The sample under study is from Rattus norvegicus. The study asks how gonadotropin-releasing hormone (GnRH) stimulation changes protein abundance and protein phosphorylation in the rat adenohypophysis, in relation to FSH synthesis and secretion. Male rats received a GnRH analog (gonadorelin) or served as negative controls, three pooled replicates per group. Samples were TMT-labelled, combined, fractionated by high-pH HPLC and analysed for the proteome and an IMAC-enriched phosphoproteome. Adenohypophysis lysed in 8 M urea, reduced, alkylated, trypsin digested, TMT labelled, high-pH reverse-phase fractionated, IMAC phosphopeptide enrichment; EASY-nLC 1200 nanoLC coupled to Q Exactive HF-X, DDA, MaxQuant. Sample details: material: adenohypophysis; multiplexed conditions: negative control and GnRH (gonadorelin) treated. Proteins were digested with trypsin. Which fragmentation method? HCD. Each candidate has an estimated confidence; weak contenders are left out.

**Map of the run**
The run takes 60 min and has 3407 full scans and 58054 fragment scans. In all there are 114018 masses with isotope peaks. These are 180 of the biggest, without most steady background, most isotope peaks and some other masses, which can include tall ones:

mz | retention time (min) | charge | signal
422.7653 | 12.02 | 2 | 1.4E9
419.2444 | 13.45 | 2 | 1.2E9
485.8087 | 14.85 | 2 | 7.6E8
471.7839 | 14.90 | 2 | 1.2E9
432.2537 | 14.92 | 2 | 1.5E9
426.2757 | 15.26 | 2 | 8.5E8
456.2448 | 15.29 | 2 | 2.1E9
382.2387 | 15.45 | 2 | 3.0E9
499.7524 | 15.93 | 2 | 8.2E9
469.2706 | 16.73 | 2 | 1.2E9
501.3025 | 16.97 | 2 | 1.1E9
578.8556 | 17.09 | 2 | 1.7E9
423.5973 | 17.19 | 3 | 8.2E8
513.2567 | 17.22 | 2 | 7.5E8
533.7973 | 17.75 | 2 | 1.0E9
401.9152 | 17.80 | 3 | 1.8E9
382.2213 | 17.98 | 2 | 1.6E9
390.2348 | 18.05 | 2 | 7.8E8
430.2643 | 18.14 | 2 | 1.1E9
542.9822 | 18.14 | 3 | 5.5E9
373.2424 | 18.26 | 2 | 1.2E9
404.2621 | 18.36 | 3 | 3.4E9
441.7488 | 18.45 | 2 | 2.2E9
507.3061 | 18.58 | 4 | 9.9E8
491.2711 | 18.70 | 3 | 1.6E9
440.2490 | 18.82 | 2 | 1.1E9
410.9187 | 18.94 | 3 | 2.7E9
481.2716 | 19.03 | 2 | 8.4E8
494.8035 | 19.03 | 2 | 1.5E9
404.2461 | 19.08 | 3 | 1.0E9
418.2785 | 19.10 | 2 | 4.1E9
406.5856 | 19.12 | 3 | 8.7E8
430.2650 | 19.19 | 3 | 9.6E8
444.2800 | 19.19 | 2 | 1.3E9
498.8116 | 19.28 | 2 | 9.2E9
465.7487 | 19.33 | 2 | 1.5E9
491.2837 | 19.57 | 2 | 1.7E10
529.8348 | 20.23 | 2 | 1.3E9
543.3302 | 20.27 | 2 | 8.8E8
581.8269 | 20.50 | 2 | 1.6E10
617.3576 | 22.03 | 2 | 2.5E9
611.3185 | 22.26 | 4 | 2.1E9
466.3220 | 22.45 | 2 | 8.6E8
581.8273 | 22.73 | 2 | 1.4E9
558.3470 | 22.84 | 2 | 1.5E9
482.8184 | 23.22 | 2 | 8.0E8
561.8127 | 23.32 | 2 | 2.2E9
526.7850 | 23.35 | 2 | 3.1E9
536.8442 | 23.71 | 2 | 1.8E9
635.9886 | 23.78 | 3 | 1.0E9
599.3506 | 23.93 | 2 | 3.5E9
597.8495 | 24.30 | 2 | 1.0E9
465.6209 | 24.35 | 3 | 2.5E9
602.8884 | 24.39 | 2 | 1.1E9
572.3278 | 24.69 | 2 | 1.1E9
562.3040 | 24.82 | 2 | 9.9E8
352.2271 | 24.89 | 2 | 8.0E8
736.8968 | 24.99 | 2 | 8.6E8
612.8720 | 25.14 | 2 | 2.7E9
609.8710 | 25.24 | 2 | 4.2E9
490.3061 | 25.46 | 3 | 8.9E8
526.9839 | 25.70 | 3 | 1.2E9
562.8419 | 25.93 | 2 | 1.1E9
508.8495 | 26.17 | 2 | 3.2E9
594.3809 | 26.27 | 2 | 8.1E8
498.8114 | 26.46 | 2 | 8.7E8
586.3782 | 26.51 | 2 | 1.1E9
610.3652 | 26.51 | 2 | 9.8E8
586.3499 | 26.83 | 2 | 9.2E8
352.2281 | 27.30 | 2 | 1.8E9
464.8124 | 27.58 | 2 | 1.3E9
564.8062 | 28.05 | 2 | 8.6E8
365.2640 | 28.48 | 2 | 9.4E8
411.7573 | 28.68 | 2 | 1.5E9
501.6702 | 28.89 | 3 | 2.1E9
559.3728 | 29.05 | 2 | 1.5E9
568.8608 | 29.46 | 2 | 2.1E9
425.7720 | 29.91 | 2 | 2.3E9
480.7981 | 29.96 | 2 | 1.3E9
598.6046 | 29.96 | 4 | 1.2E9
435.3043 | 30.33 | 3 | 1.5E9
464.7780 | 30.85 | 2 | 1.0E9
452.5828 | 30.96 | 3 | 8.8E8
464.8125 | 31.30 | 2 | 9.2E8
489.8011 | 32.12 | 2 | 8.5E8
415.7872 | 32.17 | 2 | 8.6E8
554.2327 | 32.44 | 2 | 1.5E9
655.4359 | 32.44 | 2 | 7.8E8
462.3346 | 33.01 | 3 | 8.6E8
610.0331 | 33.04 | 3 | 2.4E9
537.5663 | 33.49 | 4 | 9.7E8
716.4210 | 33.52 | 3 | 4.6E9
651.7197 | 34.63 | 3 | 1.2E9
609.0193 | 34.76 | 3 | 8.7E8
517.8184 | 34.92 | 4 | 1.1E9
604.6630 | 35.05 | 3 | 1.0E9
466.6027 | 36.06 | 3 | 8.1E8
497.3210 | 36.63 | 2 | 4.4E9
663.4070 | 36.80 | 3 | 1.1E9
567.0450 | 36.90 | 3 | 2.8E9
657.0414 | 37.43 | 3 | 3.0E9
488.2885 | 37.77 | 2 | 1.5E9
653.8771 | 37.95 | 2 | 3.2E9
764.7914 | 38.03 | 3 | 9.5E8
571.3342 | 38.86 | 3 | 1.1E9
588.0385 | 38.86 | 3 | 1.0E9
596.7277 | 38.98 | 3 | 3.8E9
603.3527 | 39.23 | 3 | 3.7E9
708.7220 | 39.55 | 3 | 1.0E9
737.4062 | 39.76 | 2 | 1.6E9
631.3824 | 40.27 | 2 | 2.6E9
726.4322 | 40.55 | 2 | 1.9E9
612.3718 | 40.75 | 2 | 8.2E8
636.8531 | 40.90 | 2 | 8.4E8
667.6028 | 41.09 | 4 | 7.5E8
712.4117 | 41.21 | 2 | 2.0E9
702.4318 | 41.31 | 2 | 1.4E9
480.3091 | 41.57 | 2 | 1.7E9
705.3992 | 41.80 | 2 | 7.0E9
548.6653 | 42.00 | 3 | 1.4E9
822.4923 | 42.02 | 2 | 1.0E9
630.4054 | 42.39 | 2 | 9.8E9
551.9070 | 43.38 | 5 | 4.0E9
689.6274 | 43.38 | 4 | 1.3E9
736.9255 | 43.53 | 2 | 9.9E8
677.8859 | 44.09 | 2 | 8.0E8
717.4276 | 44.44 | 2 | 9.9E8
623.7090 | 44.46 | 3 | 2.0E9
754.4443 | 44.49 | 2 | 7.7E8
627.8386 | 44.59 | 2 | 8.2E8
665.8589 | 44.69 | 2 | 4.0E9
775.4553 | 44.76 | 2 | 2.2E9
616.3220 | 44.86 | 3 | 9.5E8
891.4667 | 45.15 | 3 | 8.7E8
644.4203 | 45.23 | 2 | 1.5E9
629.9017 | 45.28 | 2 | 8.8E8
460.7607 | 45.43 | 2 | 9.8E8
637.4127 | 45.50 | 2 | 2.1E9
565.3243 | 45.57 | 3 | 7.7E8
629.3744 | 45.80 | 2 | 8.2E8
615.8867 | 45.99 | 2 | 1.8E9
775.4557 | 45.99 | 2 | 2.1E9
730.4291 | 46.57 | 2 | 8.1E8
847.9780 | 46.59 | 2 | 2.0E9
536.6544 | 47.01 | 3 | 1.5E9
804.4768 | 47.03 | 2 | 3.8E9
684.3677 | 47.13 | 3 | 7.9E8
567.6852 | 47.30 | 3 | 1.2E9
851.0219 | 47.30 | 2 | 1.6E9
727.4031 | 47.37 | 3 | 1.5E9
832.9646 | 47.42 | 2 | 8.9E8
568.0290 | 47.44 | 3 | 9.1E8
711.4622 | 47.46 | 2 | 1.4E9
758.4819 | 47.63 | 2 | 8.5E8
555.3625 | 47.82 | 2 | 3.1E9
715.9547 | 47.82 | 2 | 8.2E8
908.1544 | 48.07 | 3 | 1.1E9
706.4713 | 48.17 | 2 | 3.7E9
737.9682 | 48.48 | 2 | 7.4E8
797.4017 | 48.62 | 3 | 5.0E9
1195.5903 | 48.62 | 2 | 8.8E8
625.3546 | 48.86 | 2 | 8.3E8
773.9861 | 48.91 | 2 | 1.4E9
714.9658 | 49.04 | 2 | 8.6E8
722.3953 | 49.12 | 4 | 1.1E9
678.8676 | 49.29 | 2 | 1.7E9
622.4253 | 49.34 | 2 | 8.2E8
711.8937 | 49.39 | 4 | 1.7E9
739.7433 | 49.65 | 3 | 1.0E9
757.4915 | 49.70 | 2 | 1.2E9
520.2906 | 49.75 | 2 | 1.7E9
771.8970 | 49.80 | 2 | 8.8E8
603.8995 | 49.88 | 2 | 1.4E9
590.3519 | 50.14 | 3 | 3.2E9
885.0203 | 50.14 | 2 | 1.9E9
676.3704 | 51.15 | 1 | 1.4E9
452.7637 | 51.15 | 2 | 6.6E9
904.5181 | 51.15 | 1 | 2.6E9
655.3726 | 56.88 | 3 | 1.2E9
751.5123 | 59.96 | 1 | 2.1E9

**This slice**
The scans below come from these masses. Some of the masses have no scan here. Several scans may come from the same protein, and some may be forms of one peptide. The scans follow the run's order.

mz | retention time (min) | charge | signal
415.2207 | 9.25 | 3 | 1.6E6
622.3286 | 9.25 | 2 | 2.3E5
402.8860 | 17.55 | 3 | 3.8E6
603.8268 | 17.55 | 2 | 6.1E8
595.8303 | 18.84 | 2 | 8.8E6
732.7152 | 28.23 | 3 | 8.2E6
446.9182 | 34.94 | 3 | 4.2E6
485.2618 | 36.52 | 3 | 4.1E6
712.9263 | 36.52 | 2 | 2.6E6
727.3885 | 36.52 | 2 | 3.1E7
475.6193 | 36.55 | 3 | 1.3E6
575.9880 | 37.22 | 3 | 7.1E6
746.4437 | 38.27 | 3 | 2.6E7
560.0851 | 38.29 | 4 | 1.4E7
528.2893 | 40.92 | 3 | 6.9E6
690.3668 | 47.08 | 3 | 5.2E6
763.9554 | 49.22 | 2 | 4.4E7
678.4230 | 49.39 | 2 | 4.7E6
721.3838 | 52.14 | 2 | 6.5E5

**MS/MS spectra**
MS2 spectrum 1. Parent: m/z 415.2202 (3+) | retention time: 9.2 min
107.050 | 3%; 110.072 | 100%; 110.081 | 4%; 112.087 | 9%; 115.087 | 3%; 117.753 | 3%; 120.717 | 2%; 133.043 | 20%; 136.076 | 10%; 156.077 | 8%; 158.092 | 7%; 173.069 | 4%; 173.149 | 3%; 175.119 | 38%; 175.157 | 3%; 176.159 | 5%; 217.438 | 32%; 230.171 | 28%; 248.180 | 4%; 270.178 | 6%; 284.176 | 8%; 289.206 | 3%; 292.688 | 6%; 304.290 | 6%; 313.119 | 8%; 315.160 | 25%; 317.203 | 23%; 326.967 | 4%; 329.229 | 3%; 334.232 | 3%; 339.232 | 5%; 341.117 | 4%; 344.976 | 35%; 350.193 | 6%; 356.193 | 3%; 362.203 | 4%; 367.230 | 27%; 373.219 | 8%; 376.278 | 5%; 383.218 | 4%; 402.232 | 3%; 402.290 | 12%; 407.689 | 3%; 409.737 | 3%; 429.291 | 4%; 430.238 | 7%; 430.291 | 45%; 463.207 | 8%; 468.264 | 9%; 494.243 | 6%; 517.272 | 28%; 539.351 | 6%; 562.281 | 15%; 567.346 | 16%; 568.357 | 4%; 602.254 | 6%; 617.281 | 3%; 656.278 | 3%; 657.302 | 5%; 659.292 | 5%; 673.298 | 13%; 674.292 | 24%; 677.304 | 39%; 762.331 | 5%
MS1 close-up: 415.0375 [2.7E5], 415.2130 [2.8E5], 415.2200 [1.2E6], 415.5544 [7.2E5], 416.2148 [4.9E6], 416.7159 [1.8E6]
Assigned peaks: 175.119 y1 +R; 373.219 y3 +PT; 430.238 y4 +G; 517.272 y5 +S; 677.304 y6 +C[+57.0215]; 407.689 y7^2 +H; 317.203 b1 +[+229.1629]-S; 430.291 b2 +L; 567.346 b3 +H; 284.176 b3^2; 158.092 y1-17; 356.193 y3-17; 659.292 y6-18; 289.206 a1; 402.290 a2; 539.351 a3; 110.072 Imm-H; 112.087 Imm-R-17; 133.043 Imm-C(cam); 230.171 cleaved tag
ID: [+229.1629]-SLHC[+57.0215]SGPTR
Confidence in the match: 99%

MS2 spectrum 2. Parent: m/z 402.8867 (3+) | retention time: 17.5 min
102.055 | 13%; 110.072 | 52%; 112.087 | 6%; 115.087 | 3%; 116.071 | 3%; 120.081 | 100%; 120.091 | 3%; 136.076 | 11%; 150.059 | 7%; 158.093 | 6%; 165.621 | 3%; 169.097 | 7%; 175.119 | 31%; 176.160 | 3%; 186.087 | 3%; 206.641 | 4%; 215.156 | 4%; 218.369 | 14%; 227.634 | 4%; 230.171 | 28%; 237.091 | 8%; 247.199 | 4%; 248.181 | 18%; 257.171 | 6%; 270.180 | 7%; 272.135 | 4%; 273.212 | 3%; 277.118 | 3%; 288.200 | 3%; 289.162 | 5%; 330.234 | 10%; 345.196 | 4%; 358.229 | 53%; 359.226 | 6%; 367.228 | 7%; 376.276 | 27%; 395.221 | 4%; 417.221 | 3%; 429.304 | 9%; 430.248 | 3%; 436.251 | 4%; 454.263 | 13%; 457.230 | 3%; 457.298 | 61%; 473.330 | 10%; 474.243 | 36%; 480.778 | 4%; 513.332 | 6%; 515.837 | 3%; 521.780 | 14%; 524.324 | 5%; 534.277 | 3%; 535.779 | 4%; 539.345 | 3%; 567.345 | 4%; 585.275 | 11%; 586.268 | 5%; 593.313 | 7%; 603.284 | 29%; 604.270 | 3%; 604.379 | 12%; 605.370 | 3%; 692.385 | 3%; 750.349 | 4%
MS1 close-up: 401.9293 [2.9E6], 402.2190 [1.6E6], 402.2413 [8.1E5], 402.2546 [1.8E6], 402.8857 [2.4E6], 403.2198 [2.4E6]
Assigned peaks: 175.119 y1 +R; 289.162 y2 +N; 417.221 y3 +Q; 474.243 y4 +G; 603.284 y5 +E; 750.349 y6 +F; 358.229 b1 +[+229.1629]-Q; 457.298 b2 +V; 158.093 y1-17; 272.135 y2-17; 585.275 y5-18; 330.234 a1; 429.304 a2; 186.087 internal GQ; 277.118 internal FE; 102.055 Imm-E; 112.087 Imm-R-17; 120.081 Imm-F; 230.171 cleaved tag
ID: [+229.1629]-QVFEGQNR
Confidence in the match: 99%

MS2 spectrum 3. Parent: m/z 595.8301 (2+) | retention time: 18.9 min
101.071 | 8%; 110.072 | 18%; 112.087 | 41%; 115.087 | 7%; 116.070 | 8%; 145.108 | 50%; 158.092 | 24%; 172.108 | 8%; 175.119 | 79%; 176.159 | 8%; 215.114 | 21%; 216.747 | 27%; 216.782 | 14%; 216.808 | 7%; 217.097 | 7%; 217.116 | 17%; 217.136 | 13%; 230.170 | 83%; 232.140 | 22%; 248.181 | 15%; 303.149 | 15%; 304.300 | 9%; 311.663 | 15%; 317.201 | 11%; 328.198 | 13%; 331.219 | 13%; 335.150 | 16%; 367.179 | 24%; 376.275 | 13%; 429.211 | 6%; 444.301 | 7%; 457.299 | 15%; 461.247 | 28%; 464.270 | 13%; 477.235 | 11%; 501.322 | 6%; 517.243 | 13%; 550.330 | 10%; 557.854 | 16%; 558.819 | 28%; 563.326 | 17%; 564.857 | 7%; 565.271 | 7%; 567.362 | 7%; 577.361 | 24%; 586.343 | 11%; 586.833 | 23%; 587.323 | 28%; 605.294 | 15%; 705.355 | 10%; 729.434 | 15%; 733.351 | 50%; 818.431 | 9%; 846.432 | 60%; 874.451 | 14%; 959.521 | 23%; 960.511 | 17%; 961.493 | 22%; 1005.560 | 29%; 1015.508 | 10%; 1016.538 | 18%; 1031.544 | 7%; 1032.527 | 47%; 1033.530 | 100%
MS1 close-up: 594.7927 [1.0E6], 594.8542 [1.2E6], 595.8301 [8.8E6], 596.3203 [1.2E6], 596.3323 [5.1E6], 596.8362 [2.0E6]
Assigned peaks: 175.119 y1 +R; 232.140 y2 +G; 874.451 y7; 317.201 b1 +[+229.1629]-S; 477.235 b2 +C[+57.0215]; 605.294 b3 +Q; 733.351 b4 +Q; 846.432 b5 +L; 959.521 b6 +I; 1016.538 b7 +G; 158.092 y1-17; 215.114 y2-17; 328.198 y3-17; 429.211 y7-17^2; 705.355 a4; 586.833 precursor-18^2; 587.323 precursor-17^2; 101.071 Imm-Q; 112.087 Imm-R-17; 230.170 cleaved tag
ID: [+229.1629]-SC[+57.0215]QQLIGR
Confidence in the match: 75%
Alternative assignments: [+229.1629]-SC[+57.0215]QQLLGR 25%
The sequence fits with Ile and with Leu.

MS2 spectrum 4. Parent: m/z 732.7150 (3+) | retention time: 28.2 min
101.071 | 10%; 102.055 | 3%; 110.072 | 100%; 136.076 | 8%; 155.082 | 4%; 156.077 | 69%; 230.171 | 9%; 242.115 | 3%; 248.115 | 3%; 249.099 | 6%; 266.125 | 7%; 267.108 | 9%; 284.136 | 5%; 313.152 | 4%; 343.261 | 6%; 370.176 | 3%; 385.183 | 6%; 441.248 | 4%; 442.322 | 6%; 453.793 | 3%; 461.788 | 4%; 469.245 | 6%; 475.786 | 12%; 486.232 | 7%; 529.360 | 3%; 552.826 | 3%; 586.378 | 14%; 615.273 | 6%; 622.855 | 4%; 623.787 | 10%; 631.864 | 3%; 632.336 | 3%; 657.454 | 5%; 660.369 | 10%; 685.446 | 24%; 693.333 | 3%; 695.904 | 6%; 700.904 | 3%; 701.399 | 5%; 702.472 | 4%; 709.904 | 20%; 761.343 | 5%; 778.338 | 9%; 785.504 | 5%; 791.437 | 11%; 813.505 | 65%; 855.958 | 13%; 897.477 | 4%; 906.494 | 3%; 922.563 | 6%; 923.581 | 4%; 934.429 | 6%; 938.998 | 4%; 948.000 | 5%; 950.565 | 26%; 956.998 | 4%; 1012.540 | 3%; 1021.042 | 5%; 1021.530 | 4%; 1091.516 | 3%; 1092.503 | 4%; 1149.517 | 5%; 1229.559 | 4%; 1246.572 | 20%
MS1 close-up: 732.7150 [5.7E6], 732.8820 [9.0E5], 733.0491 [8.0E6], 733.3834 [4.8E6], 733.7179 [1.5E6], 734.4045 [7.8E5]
Assigned peaks: 156.077 y1 +H; 284.136 y2 +Q; 385.183 y3 +T; 486.232 y4 +T; 615.273 y5 +E; 778.338 y6 +Y; 934.429 y8 +GV; 1092.503 y10 +SA; 1149.517 y11 +G; 1246.572 y12 +P; 623.787 y12^2; 343.261 b1 +[+229.1629]-L; 442.322 b2 +V; 529.360 b3 +S; 586.378 b4 +G; 685.446 b5 +V; 813.505 b6 +Q; 950.565 b7 +H; 475.786 b7^2; 552.826 b9^2 +PG; 631.864 b11^2 +SA; 660.369 b12^2 +G; 709.904 b13^2 +V; 791.437 b14^2 +Y; 855.958 b15^2 +E; 956.998 b17^2 +TT; 1021.042 b18^2 +Q; 266.125 y2-18; 267.108 y2-17; 1229.559 y12-17; 622.855 b11-18^2; 700.904 b13-18^2; 701.399 b13-17^2; 897.477 b16-18^2; 948.000 b17-18^2; 657.454 a5; 922.563 a7; 155.082 internal PG; 242.115 internal PGS; 313.152 internal PGSA; 370.176 internal PGSAG; 469.245 internal PGSAGV; 101.071 Imm-Q; 102.055 Imm-E; 110.072 Imm-H; 136.076 Imm-Y; 230.171 cleaved tag
ID: [+229.1629]-LVSGVQHPGSAGVYETTQH
Confidence in the match: 99%

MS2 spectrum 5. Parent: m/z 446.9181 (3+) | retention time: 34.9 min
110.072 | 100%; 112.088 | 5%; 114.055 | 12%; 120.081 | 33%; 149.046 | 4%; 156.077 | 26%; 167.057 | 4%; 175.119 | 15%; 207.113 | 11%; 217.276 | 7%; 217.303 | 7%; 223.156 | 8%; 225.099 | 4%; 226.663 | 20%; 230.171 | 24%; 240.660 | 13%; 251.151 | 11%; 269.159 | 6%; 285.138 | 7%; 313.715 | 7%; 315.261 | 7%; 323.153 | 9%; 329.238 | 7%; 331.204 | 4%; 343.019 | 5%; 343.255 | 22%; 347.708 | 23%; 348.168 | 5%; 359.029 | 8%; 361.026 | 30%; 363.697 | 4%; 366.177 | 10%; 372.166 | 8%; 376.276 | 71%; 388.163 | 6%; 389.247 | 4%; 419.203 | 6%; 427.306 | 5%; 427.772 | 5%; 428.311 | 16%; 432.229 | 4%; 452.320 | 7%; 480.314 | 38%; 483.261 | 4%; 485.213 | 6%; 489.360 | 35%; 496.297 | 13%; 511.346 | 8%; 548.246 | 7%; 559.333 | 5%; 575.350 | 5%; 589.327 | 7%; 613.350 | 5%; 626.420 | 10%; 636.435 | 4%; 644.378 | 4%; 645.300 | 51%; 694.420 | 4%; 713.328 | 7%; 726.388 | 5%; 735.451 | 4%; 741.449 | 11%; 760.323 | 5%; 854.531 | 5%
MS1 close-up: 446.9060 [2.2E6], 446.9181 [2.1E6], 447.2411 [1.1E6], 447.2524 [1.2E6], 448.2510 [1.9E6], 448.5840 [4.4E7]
Assigned peaks: 376.276 y1 +K[+229.1629]; 489.360 y2 +L; 626.420 y3 +H; 313.715 y3^2; 741.449 y4 +D; 854.531 y5 +L; 427.772 y5^2; 496.297 y6^2 +H; 331.204 y6^3; 613.350 y8^2 +SF; 114.055 b1 +[+42.0106]-A; 485.213 b4 +SFH; 713.328 b6 +LD; 366.177 internal HLD; 372.166 internal SFH; 110.072 Imm-H; 120.081 Imm-F; 230.171 cleaved tag
ID: [+42.0106]-ASFHLDHLK[+229.1629]
Confidence in the match: 99%

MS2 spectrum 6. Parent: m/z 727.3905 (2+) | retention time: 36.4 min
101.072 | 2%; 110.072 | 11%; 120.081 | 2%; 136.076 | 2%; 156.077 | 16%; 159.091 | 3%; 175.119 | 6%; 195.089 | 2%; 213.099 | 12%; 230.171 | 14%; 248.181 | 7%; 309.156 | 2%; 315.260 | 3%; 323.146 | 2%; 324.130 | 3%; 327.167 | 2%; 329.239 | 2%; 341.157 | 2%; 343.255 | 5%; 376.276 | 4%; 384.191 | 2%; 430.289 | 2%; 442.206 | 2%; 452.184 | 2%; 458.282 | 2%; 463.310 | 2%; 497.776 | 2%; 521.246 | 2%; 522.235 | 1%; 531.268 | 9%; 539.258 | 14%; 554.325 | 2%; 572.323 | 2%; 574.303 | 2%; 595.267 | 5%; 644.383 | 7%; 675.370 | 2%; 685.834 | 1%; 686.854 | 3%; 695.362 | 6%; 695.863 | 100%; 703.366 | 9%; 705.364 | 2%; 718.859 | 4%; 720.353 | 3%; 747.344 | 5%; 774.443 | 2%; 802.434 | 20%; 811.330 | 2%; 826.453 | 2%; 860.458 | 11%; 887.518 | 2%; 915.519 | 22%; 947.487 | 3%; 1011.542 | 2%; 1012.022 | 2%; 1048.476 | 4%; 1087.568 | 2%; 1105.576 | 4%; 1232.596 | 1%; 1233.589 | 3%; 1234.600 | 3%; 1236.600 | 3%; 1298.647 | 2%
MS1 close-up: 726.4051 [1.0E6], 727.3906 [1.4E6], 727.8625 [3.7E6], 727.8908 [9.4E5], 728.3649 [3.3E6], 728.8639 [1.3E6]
Assigned peaks: 156.077 y1 +H; 213.099 y2 +G; 341.157 y3 +Q; 442.206 y4 +T; 539.258 y5 +P; 329.239 b1 +[+229.1629]-V; 458.282 b2 +E; 572.323 b3 +N; 703.366 b4 +M; 802.434 b5 +V; 915.519 b6 +I; 195.089 y2-18; 323.146 y3-18; 324.130 y3-17; 521.246 y5-18; 522.235 y5-17; 430.289 a2; 675.370 a4; 774.443 a5; 887.518 a6; 309.156 internal PTQ-18; 327.167 internal PTQ; 384.191 internal PTQG; 101.072 Imm-Q; 110.072 Imm-H; 230.171 cleaved tag
ID: [+229.1629]-VENMVIPTQGH
Confidence in the match: 99%

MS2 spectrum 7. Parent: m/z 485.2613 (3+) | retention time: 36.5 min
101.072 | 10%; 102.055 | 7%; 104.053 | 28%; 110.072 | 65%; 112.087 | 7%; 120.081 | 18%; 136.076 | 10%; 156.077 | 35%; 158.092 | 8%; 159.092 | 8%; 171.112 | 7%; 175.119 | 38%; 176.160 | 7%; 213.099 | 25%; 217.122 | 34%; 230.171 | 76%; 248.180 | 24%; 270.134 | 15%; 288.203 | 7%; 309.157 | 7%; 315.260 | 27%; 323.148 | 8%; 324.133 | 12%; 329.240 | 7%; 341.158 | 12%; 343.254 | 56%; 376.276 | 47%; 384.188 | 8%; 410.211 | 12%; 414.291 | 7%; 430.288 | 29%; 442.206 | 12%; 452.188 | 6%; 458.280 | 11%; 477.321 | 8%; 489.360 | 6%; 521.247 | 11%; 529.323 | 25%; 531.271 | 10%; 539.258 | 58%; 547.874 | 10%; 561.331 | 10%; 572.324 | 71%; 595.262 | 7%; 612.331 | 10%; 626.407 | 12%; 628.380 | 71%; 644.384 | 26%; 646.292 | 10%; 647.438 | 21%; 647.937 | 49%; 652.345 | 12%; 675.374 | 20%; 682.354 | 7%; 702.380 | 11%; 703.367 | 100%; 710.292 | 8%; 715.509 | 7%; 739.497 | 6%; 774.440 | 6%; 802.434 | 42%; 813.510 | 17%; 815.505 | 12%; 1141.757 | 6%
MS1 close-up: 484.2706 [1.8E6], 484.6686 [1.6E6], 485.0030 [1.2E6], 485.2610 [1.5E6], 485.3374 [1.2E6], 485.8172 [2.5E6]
Same neutral mass as scan 6, at another charge and at about the same time. Recurring here: scan 6's b3, b4, b5, y1, y2, y3, y4 and y5.
Assigned peaks: 156.077 y1 +H; 213.099 y2 +G; 341.158 y3 +Q; 442.206 y4 +T; 539.258 y5 +P; 270.134 y5^2; 652.345 y6 +I; 329.240 b1 +[+229.1629]-V; 458.280 b2 +E; 572.324 b3 +N; 703.367 b4 +M; 802.434 b5 +V; 323.148 y3-18; 324.133 y3-17; 521.247 y5-18; 430.288 a2; 675.374 a4; 774.440 a5; 384.188 internal PTQG; 101.072 Imm-Q; 102.055 Imm-E; 104.053 Imm-M; 110.072 Imm-H; 230.171 cleaved tag
ID: [+229.1629]-VENMVIPTQGH
Confidence in the match: 99%

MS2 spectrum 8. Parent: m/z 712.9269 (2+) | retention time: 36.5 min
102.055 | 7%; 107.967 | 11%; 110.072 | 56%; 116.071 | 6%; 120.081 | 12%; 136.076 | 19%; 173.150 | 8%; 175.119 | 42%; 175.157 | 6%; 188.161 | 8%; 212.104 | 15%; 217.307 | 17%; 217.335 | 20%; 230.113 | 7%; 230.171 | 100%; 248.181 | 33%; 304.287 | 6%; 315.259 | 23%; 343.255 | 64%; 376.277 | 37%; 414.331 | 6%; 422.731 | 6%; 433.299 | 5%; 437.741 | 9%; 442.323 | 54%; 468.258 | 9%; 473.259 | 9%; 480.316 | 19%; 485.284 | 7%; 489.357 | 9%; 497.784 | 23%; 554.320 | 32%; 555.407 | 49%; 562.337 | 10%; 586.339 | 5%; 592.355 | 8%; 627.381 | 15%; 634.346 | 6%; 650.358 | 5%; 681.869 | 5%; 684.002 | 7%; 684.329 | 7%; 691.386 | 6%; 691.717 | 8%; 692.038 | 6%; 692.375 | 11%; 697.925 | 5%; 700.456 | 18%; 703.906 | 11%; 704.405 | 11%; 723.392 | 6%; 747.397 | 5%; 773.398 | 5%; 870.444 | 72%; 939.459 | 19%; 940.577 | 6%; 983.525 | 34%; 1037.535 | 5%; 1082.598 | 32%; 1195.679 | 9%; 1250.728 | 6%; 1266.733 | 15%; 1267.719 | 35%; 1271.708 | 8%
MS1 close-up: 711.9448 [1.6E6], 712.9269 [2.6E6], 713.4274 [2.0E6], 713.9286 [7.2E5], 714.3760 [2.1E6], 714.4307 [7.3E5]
Assigned peaks: 175.119 y1 +R; 485.284 y4 +PNV; 773.398 y7 +SNS; 870.444 y8 +P; 983.525 y9 +L; 1082.598 y10 +V; 343.255 b1 +[+229.1629]-L; 442.323 b2 +V; 555.407 b3 +L; 1250.728 b10; 468.258 y4-17; 315.259 a1; 414.331 a2; 230.171 cleaved tag
ID: [+229.1629]-LVLPSNSPNVR
Confidence in the match: 99%

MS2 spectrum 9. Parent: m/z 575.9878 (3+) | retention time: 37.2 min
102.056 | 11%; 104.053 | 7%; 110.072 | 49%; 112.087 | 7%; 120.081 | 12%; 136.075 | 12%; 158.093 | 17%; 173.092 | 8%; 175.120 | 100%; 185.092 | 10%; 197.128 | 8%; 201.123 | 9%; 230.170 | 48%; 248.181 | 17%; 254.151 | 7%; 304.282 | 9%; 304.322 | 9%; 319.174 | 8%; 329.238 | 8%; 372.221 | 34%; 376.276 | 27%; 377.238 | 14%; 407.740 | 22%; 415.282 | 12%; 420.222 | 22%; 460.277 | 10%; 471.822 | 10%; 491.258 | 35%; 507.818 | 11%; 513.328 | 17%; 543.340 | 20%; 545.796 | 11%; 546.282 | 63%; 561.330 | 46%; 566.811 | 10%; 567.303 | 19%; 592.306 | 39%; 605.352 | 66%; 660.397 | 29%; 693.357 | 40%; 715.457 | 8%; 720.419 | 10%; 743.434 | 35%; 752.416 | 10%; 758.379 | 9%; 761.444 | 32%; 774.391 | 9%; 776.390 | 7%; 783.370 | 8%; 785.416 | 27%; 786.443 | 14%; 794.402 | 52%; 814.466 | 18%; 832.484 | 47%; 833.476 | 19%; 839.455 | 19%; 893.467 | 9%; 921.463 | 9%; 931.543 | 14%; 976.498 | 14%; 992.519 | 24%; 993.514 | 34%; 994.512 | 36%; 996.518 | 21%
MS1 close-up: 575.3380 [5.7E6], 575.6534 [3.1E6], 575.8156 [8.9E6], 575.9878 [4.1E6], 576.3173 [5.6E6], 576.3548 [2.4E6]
Assigned peaks: 175.120 y1 +R; 319.174 y3 +SG; 420.222 y4 +T; 491.258 y5 +A; 592.306 y6 +T; 693.357 y7 +T; 794.402 y8 +T; 893.467 y9 +V; 329.238 b1 +[+229.1629]-V; 460.277 b2 +M; 561.330 b3 +T; 660.397 b4 +V; 761.444 b5 +T; 832.484 b6 +A; 931.543 b7 +V; 158.093 y1-17; 776.390 y8-18; 743.434 b5-18; 814.466 b6-18; 173.092 internal TA; 201.123 internal TV; 104.053 Imm-M; 112.087 Imm-R-17; 230.170 cleaved tag
ID: [+229.1629]-VMTVTAVTTTATSGR with an M+1 precursor
Confidence in the match: 99%

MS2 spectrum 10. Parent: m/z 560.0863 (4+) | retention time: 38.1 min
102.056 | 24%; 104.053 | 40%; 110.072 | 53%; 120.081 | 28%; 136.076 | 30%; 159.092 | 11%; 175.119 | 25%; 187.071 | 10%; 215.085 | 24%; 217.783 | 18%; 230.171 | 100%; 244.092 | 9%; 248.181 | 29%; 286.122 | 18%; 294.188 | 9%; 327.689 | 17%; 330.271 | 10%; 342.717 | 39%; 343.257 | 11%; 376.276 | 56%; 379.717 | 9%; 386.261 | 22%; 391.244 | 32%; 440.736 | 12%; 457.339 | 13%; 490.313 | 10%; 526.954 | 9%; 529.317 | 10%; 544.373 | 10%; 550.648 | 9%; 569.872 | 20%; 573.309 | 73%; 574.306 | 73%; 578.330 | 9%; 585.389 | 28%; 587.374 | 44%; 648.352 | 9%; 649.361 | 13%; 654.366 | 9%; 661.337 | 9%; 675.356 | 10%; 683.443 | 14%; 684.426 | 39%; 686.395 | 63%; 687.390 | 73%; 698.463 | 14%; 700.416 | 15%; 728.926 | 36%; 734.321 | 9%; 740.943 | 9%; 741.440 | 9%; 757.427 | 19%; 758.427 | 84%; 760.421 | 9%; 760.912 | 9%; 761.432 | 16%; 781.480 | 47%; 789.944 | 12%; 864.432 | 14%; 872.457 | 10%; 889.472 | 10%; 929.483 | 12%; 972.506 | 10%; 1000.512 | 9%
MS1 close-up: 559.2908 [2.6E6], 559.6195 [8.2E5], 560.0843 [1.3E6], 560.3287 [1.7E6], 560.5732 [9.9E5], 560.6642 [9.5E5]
Assigned peaks: 376.276 y1 +K[+229.1629]; 490.313 y2 +N; 587.374 y3 +P; 294.188 y3^2; 684.426 y4 +P; 342.717 y4^2; 781.480 y5 +P; 391.244 y5^2; 569.872 y6^2 +K[+229.1629]; 683.443 y9^2 +GAV; 740.943 y10^2 +D; 343.257 b1 +[+229.1629]-I; 573.309 b3 +DD; 686.395 b4 +I; 757.427 b5 +A; 872.457 b6 +D; 929.483 b7 +G; 1000.512 b8 +A; 728.926 b10^2 +VK[+229.1629]; 244.092 internal ADG; 585.389 internal GAVK[+229.1629]; 230.171 cleaved tag; 741.440 y10^2 isotope
ID: [+229.1629]-IDDIADGAVK[+229.1629]PPPNK[+229.1629]
Confidence in the match: 99%

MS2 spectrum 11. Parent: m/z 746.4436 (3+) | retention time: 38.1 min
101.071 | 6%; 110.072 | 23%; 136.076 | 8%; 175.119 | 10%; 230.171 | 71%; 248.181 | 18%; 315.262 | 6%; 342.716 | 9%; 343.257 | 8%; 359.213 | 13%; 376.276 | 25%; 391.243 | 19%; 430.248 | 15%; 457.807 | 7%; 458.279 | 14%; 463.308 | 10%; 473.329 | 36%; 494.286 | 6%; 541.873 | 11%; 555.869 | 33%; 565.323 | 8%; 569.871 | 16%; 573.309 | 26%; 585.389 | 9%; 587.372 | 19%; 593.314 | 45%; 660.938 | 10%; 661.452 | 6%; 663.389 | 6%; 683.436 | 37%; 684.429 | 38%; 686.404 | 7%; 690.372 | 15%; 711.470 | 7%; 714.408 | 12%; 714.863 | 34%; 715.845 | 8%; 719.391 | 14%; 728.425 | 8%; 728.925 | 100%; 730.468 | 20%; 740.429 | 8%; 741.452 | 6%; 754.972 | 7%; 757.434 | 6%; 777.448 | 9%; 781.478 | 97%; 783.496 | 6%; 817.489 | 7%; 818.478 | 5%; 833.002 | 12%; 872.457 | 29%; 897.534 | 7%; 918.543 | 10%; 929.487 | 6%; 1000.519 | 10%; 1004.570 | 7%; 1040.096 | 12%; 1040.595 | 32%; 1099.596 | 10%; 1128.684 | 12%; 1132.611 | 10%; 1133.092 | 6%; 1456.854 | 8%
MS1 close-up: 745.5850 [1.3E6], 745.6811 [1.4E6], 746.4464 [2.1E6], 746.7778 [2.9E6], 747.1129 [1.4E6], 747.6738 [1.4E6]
Same neutral mass as scan 10, in a different charge state and at about the same time. The peaks in common include scan 10's y1, y3, y4, y4^2, y5, y5^2, y6^2 and y9^2.
Assigned peaks: 376.276 y1 +K[+229.1629]; 587.372 y3 +PN; 684.429 y4 +P; 342.716 y4^2; 781.478 y5 +P; 391.243 y5^2; 569.871 y6^2 +K[+229.1629]; 683.436 y9^2 +GAV; 833.002 y12^2 +IAD; 343.257 b1 +[+229.1629]-I; 458.279 b2 +D; 573.309 b3 +D; 686.404 b4 +I; 757.434 b5 +A; 872.457 b6 +D; 929.487 b7 +G; 1000.519 b8 +A; 1099.596 b9 +V; 1456.854 b10 +K[+229.1629]; 728.925 b10^2; 777.448 b11^2 +P; 315.262 a1; 740.429 precursor-18^3; 585.389 internal GAVK[+229.1629]; 230.171 cleaved tag
ID: [+229.1629]-IDDIADGAVK[+229.1629]PPPNK[+229.1629]
Confidence in the match: 98%

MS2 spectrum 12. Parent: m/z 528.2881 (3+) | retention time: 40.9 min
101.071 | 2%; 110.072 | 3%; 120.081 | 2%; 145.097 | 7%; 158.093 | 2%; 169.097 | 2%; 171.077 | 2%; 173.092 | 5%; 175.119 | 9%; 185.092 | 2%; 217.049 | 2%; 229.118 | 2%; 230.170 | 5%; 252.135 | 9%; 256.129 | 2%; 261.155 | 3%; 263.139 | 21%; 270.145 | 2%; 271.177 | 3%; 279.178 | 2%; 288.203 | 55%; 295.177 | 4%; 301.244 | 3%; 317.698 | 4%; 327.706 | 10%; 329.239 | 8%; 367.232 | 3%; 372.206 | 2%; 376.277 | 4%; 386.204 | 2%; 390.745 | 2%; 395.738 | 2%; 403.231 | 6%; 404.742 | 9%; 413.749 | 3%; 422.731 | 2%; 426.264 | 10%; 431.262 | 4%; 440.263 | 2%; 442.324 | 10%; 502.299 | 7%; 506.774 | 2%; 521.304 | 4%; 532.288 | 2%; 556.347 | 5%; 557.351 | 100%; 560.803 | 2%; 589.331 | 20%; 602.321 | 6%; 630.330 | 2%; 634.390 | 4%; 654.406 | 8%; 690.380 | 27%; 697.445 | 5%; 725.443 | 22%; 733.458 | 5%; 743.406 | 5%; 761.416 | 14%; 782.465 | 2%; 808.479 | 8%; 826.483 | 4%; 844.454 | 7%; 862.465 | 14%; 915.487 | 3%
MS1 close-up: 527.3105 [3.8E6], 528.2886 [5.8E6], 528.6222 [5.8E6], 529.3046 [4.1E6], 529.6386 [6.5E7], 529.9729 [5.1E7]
Assigned peaks: 263.139 y2 +PF; 521.304 b3 +[+229.1629]-GPH; 261.155 b3^2; 634.390 b4 +L; 317.698 b4^2; 733.458 b5 +V; 367.232 b5^2; 431.262 b6^2 +Q; 532.288 b8^2 +SD; 560.803 b9^2 +G; 602.321 b10-18^2; 101.071 Imm-Q; 110.072 Imm-H; 120.081 Imm-F; 230.170 cleaved tag
ID: [+229.1629]-GPHLVQSDGTVPF
Confidence in the match: 75%
Alternative assignments: other 25%

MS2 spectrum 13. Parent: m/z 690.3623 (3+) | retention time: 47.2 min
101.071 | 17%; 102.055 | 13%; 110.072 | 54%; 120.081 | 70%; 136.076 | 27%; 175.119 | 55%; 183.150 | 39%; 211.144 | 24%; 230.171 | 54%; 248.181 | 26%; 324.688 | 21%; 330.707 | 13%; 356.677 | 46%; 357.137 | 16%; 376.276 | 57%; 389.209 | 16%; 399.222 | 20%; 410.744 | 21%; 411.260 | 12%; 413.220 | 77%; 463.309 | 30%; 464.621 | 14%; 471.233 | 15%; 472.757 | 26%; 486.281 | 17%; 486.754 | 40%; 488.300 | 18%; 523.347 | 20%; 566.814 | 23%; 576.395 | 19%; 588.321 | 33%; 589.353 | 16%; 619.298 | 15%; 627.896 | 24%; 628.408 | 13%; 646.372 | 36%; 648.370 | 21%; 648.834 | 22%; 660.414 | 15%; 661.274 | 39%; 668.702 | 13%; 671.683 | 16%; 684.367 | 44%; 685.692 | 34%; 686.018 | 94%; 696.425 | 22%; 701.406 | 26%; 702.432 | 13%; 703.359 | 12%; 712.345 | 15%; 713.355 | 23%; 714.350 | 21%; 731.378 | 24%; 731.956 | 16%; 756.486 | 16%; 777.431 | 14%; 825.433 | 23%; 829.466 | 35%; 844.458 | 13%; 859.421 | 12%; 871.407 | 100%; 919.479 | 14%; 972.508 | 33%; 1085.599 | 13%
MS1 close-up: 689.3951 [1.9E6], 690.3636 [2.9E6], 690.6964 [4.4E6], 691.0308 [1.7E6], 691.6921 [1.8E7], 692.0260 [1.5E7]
Assigned peaks: 175.119 y1 +R; 661.274 y5; 871.407 y7 +PI; 712.345 b4; 356.677 b4^2; 825.433 b5 +L; 413.220 b5^2; 972.508 b6 +F; 486.754 b6^2; 1085.599 b7 +I; 648.370 b9^2 +IP; 684.367 precursor-18^3; 102.055 Imm-E; 110.072 Imm-H; 120.081 Imm-F; 230.171 cleaved tag
ID: [+229.1629]-THEDLFIIPIPNC[+57.0215]DR
Confidence in the match: 99%

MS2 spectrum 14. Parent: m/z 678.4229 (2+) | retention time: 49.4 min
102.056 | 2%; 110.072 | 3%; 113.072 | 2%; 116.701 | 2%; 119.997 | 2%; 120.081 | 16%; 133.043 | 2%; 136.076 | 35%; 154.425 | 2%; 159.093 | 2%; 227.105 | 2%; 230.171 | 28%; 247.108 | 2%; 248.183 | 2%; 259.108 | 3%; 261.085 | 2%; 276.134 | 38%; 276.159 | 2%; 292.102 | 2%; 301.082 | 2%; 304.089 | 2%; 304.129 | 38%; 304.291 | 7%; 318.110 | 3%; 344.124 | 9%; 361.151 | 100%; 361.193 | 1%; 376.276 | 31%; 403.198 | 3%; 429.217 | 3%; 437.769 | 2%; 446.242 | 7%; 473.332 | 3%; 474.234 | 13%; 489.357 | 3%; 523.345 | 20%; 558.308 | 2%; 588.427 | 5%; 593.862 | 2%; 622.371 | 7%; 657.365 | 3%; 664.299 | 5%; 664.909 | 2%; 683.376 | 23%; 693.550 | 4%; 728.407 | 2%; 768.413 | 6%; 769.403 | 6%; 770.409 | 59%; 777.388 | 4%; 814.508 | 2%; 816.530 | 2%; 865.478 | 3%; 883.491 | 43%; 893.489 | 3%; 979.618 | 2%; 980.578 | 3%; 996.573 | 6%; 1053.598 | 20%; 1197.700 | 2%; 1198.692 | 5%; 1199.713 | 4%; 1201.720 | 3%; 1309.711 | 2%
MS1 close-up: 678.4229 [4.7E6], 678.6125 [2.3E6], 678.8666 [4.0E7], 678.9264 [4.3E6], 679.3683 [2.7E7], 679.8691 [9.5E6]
Assigned peaks: 376.276 y1 +K[+229.1629]; 489.357 y2 +L; 588.427 y3 +V; 816.530 y5 +LD; 979.618 y6 +Y; 768.413 b4; 980.578 b6 +VL; 120.081 Imm-F; 136.076 Imm-Y; 230.171 cleaved tag
ID: [+229.1629]-FYLDVLK[+229.1629]
Confidence in the match: 95%

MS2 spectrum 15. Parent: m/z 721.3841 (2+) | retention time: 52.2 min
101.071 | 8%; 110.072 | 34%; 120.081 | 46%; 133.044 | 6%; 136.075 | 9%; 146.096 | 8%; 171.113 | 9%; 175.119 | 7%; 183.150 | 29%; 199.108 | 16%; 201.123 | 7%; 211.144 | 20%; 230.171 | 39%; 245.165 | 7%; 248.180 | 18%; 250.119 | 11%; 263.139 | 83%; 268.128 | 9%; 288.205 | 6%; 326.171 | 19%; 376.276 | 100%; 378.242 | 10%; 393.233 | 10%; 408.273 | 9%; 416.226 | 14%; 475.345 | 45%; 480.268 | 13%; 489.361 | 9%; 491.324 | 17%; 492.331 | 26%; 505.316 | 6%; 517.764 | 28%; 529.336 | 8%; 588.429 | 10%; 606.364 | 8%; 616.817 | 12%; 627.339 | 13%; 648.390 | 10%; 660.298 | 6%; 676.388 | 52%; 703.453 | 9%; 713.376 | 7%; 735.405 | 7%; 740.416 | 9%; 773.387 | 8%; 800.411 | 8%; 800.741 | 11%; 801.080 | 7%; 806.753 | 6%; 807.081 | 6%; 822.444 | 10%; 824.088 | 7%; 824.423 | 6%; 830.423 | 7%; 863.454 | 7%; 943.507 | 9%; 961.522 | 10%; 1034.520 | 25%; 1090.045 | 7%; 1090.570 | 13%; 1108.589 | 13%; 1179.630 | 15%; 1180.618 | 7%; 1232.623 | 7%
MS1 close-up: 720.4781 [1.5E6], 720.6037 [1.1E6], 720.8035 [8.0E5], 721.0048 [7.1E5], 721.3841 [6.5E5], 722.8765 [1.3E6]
Assigned peaks: 263.139 y2 +PF; 393.233 b1 +[+229.1629]-Y; 480.268 b2 +S; 676.388 b4 +PV; 961.522 b7 +PTS; 1108.589 b8 +F; 1179.630 b9 +A; 943.507 b7-18; 1090.570 b8-18; 648.390 a4; 120.081 Imm-F; 136.075 Imm-Y; 230.171 cleaved tag
ID: [+229.1629]-YSPVPTSFAPF
Confidence in the match: 99%

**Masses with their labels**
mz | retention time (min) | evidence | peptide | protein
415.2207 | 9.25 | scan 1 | [+229.1629]-SLHC[+57.0215]SGPTR | Cenpc
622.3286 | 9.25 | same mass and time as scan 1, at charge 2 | [+229.1629]-SLHC[+57.0215]SGPTR | Cenpc
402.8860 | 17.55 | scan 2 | [+229.1629]-QVFEGQNR | Lman1
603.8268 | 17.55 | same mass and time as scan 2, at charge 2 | [+229.1629]-QVFEGQNR | Lman1
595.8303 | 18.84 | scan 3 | [+229.1629]-SC[+57.0215]QQLIGR (I or L uncertain) | Aox3 (or a close relative)
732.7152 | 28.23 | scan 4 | [+229.1629]-LVSGVQHPGSAGVYETTQH | Lman1
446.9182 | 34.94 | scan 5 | [+42.0106]-ASFHLDHLK[+229.1629] | Cenpc
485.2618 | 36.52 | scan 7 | [+229.1629]-VENMVIPTQGH | Lman1
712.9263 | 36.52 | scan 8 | [+229.1629]-LVLPSNSPNVR | Cenpc
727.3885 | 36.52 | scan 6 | [+229.1629]-VENMVIPTQGH | Lman1
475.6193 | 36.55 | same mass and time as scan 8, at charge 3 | [+229.1629]-LVLPSNSPNVR | Cenpc
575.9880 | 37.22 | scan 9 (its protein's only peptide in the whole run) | [+229.1629]-VMTVTAVTTTATSGR with an M+1 precursor | Hdgfl2 (rests on one peptide)
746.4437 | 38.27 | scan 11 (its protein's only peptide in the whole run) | [+229.1629]-IDDIADGAVK[+229.1629]PPPNK[+229.1629] | Hdgfl2 (rests on one peptide)
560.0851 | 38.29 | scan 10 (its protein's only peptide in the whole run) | [+229.1629]-IDDIADGAVK[+229.1629]PPPNK[+229.1629] | Hdgfl2 (rests on one peptide)
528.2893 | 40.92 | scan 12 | [+229.1629]-GPHLVQSDGTVPF (uncertain) | Lman1, if the peptide is right
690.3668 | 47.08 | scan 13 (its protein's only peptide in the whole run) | [+229.1629]-THEDLFIIPIPNC[+57.0215]DR | Igfbp4 (rests on one peptide)
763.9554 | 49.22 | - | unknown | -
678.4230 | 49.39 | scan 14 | [+229.1629]-FYLDVLK[+229.1629] | Aox3
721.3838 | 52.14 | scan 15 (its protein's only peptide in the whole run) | [+229.1629]-YSPVPTSFAPF | Plagl1 (rests on one peptide)

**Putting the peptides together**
- Scans 1, 5 and 8: 3 peptides of Centromere protein C (Cenpc, E9PSW8). These scans cover residues 2-10, 603-611 and 703-713 of its 916 residues.
- Scans 2, 4, 6 and 7: 3 peptides of Protein ERGIC-53 (Lman1, Q62902). These scans cover residues 241-251, 341-348 and 424-442 of its 517 residues. Scan 12 may belong here too.
- Scans 3 and 14: 2 peptides of Aldehyde oxidase 3 (Aox3, Q5QE80). These scans cover residues 475-482 and 525-531 of its 1334 residues. 1 of the peptides could also come from a close relative.
- Scans 9, 10 and 11: 2 peptides of Hepatoma-derived growth factor-related protein 2 (Hdgfl2, Q925G1). These scans cover residues 25-39 and 125-139 of its 669 residues.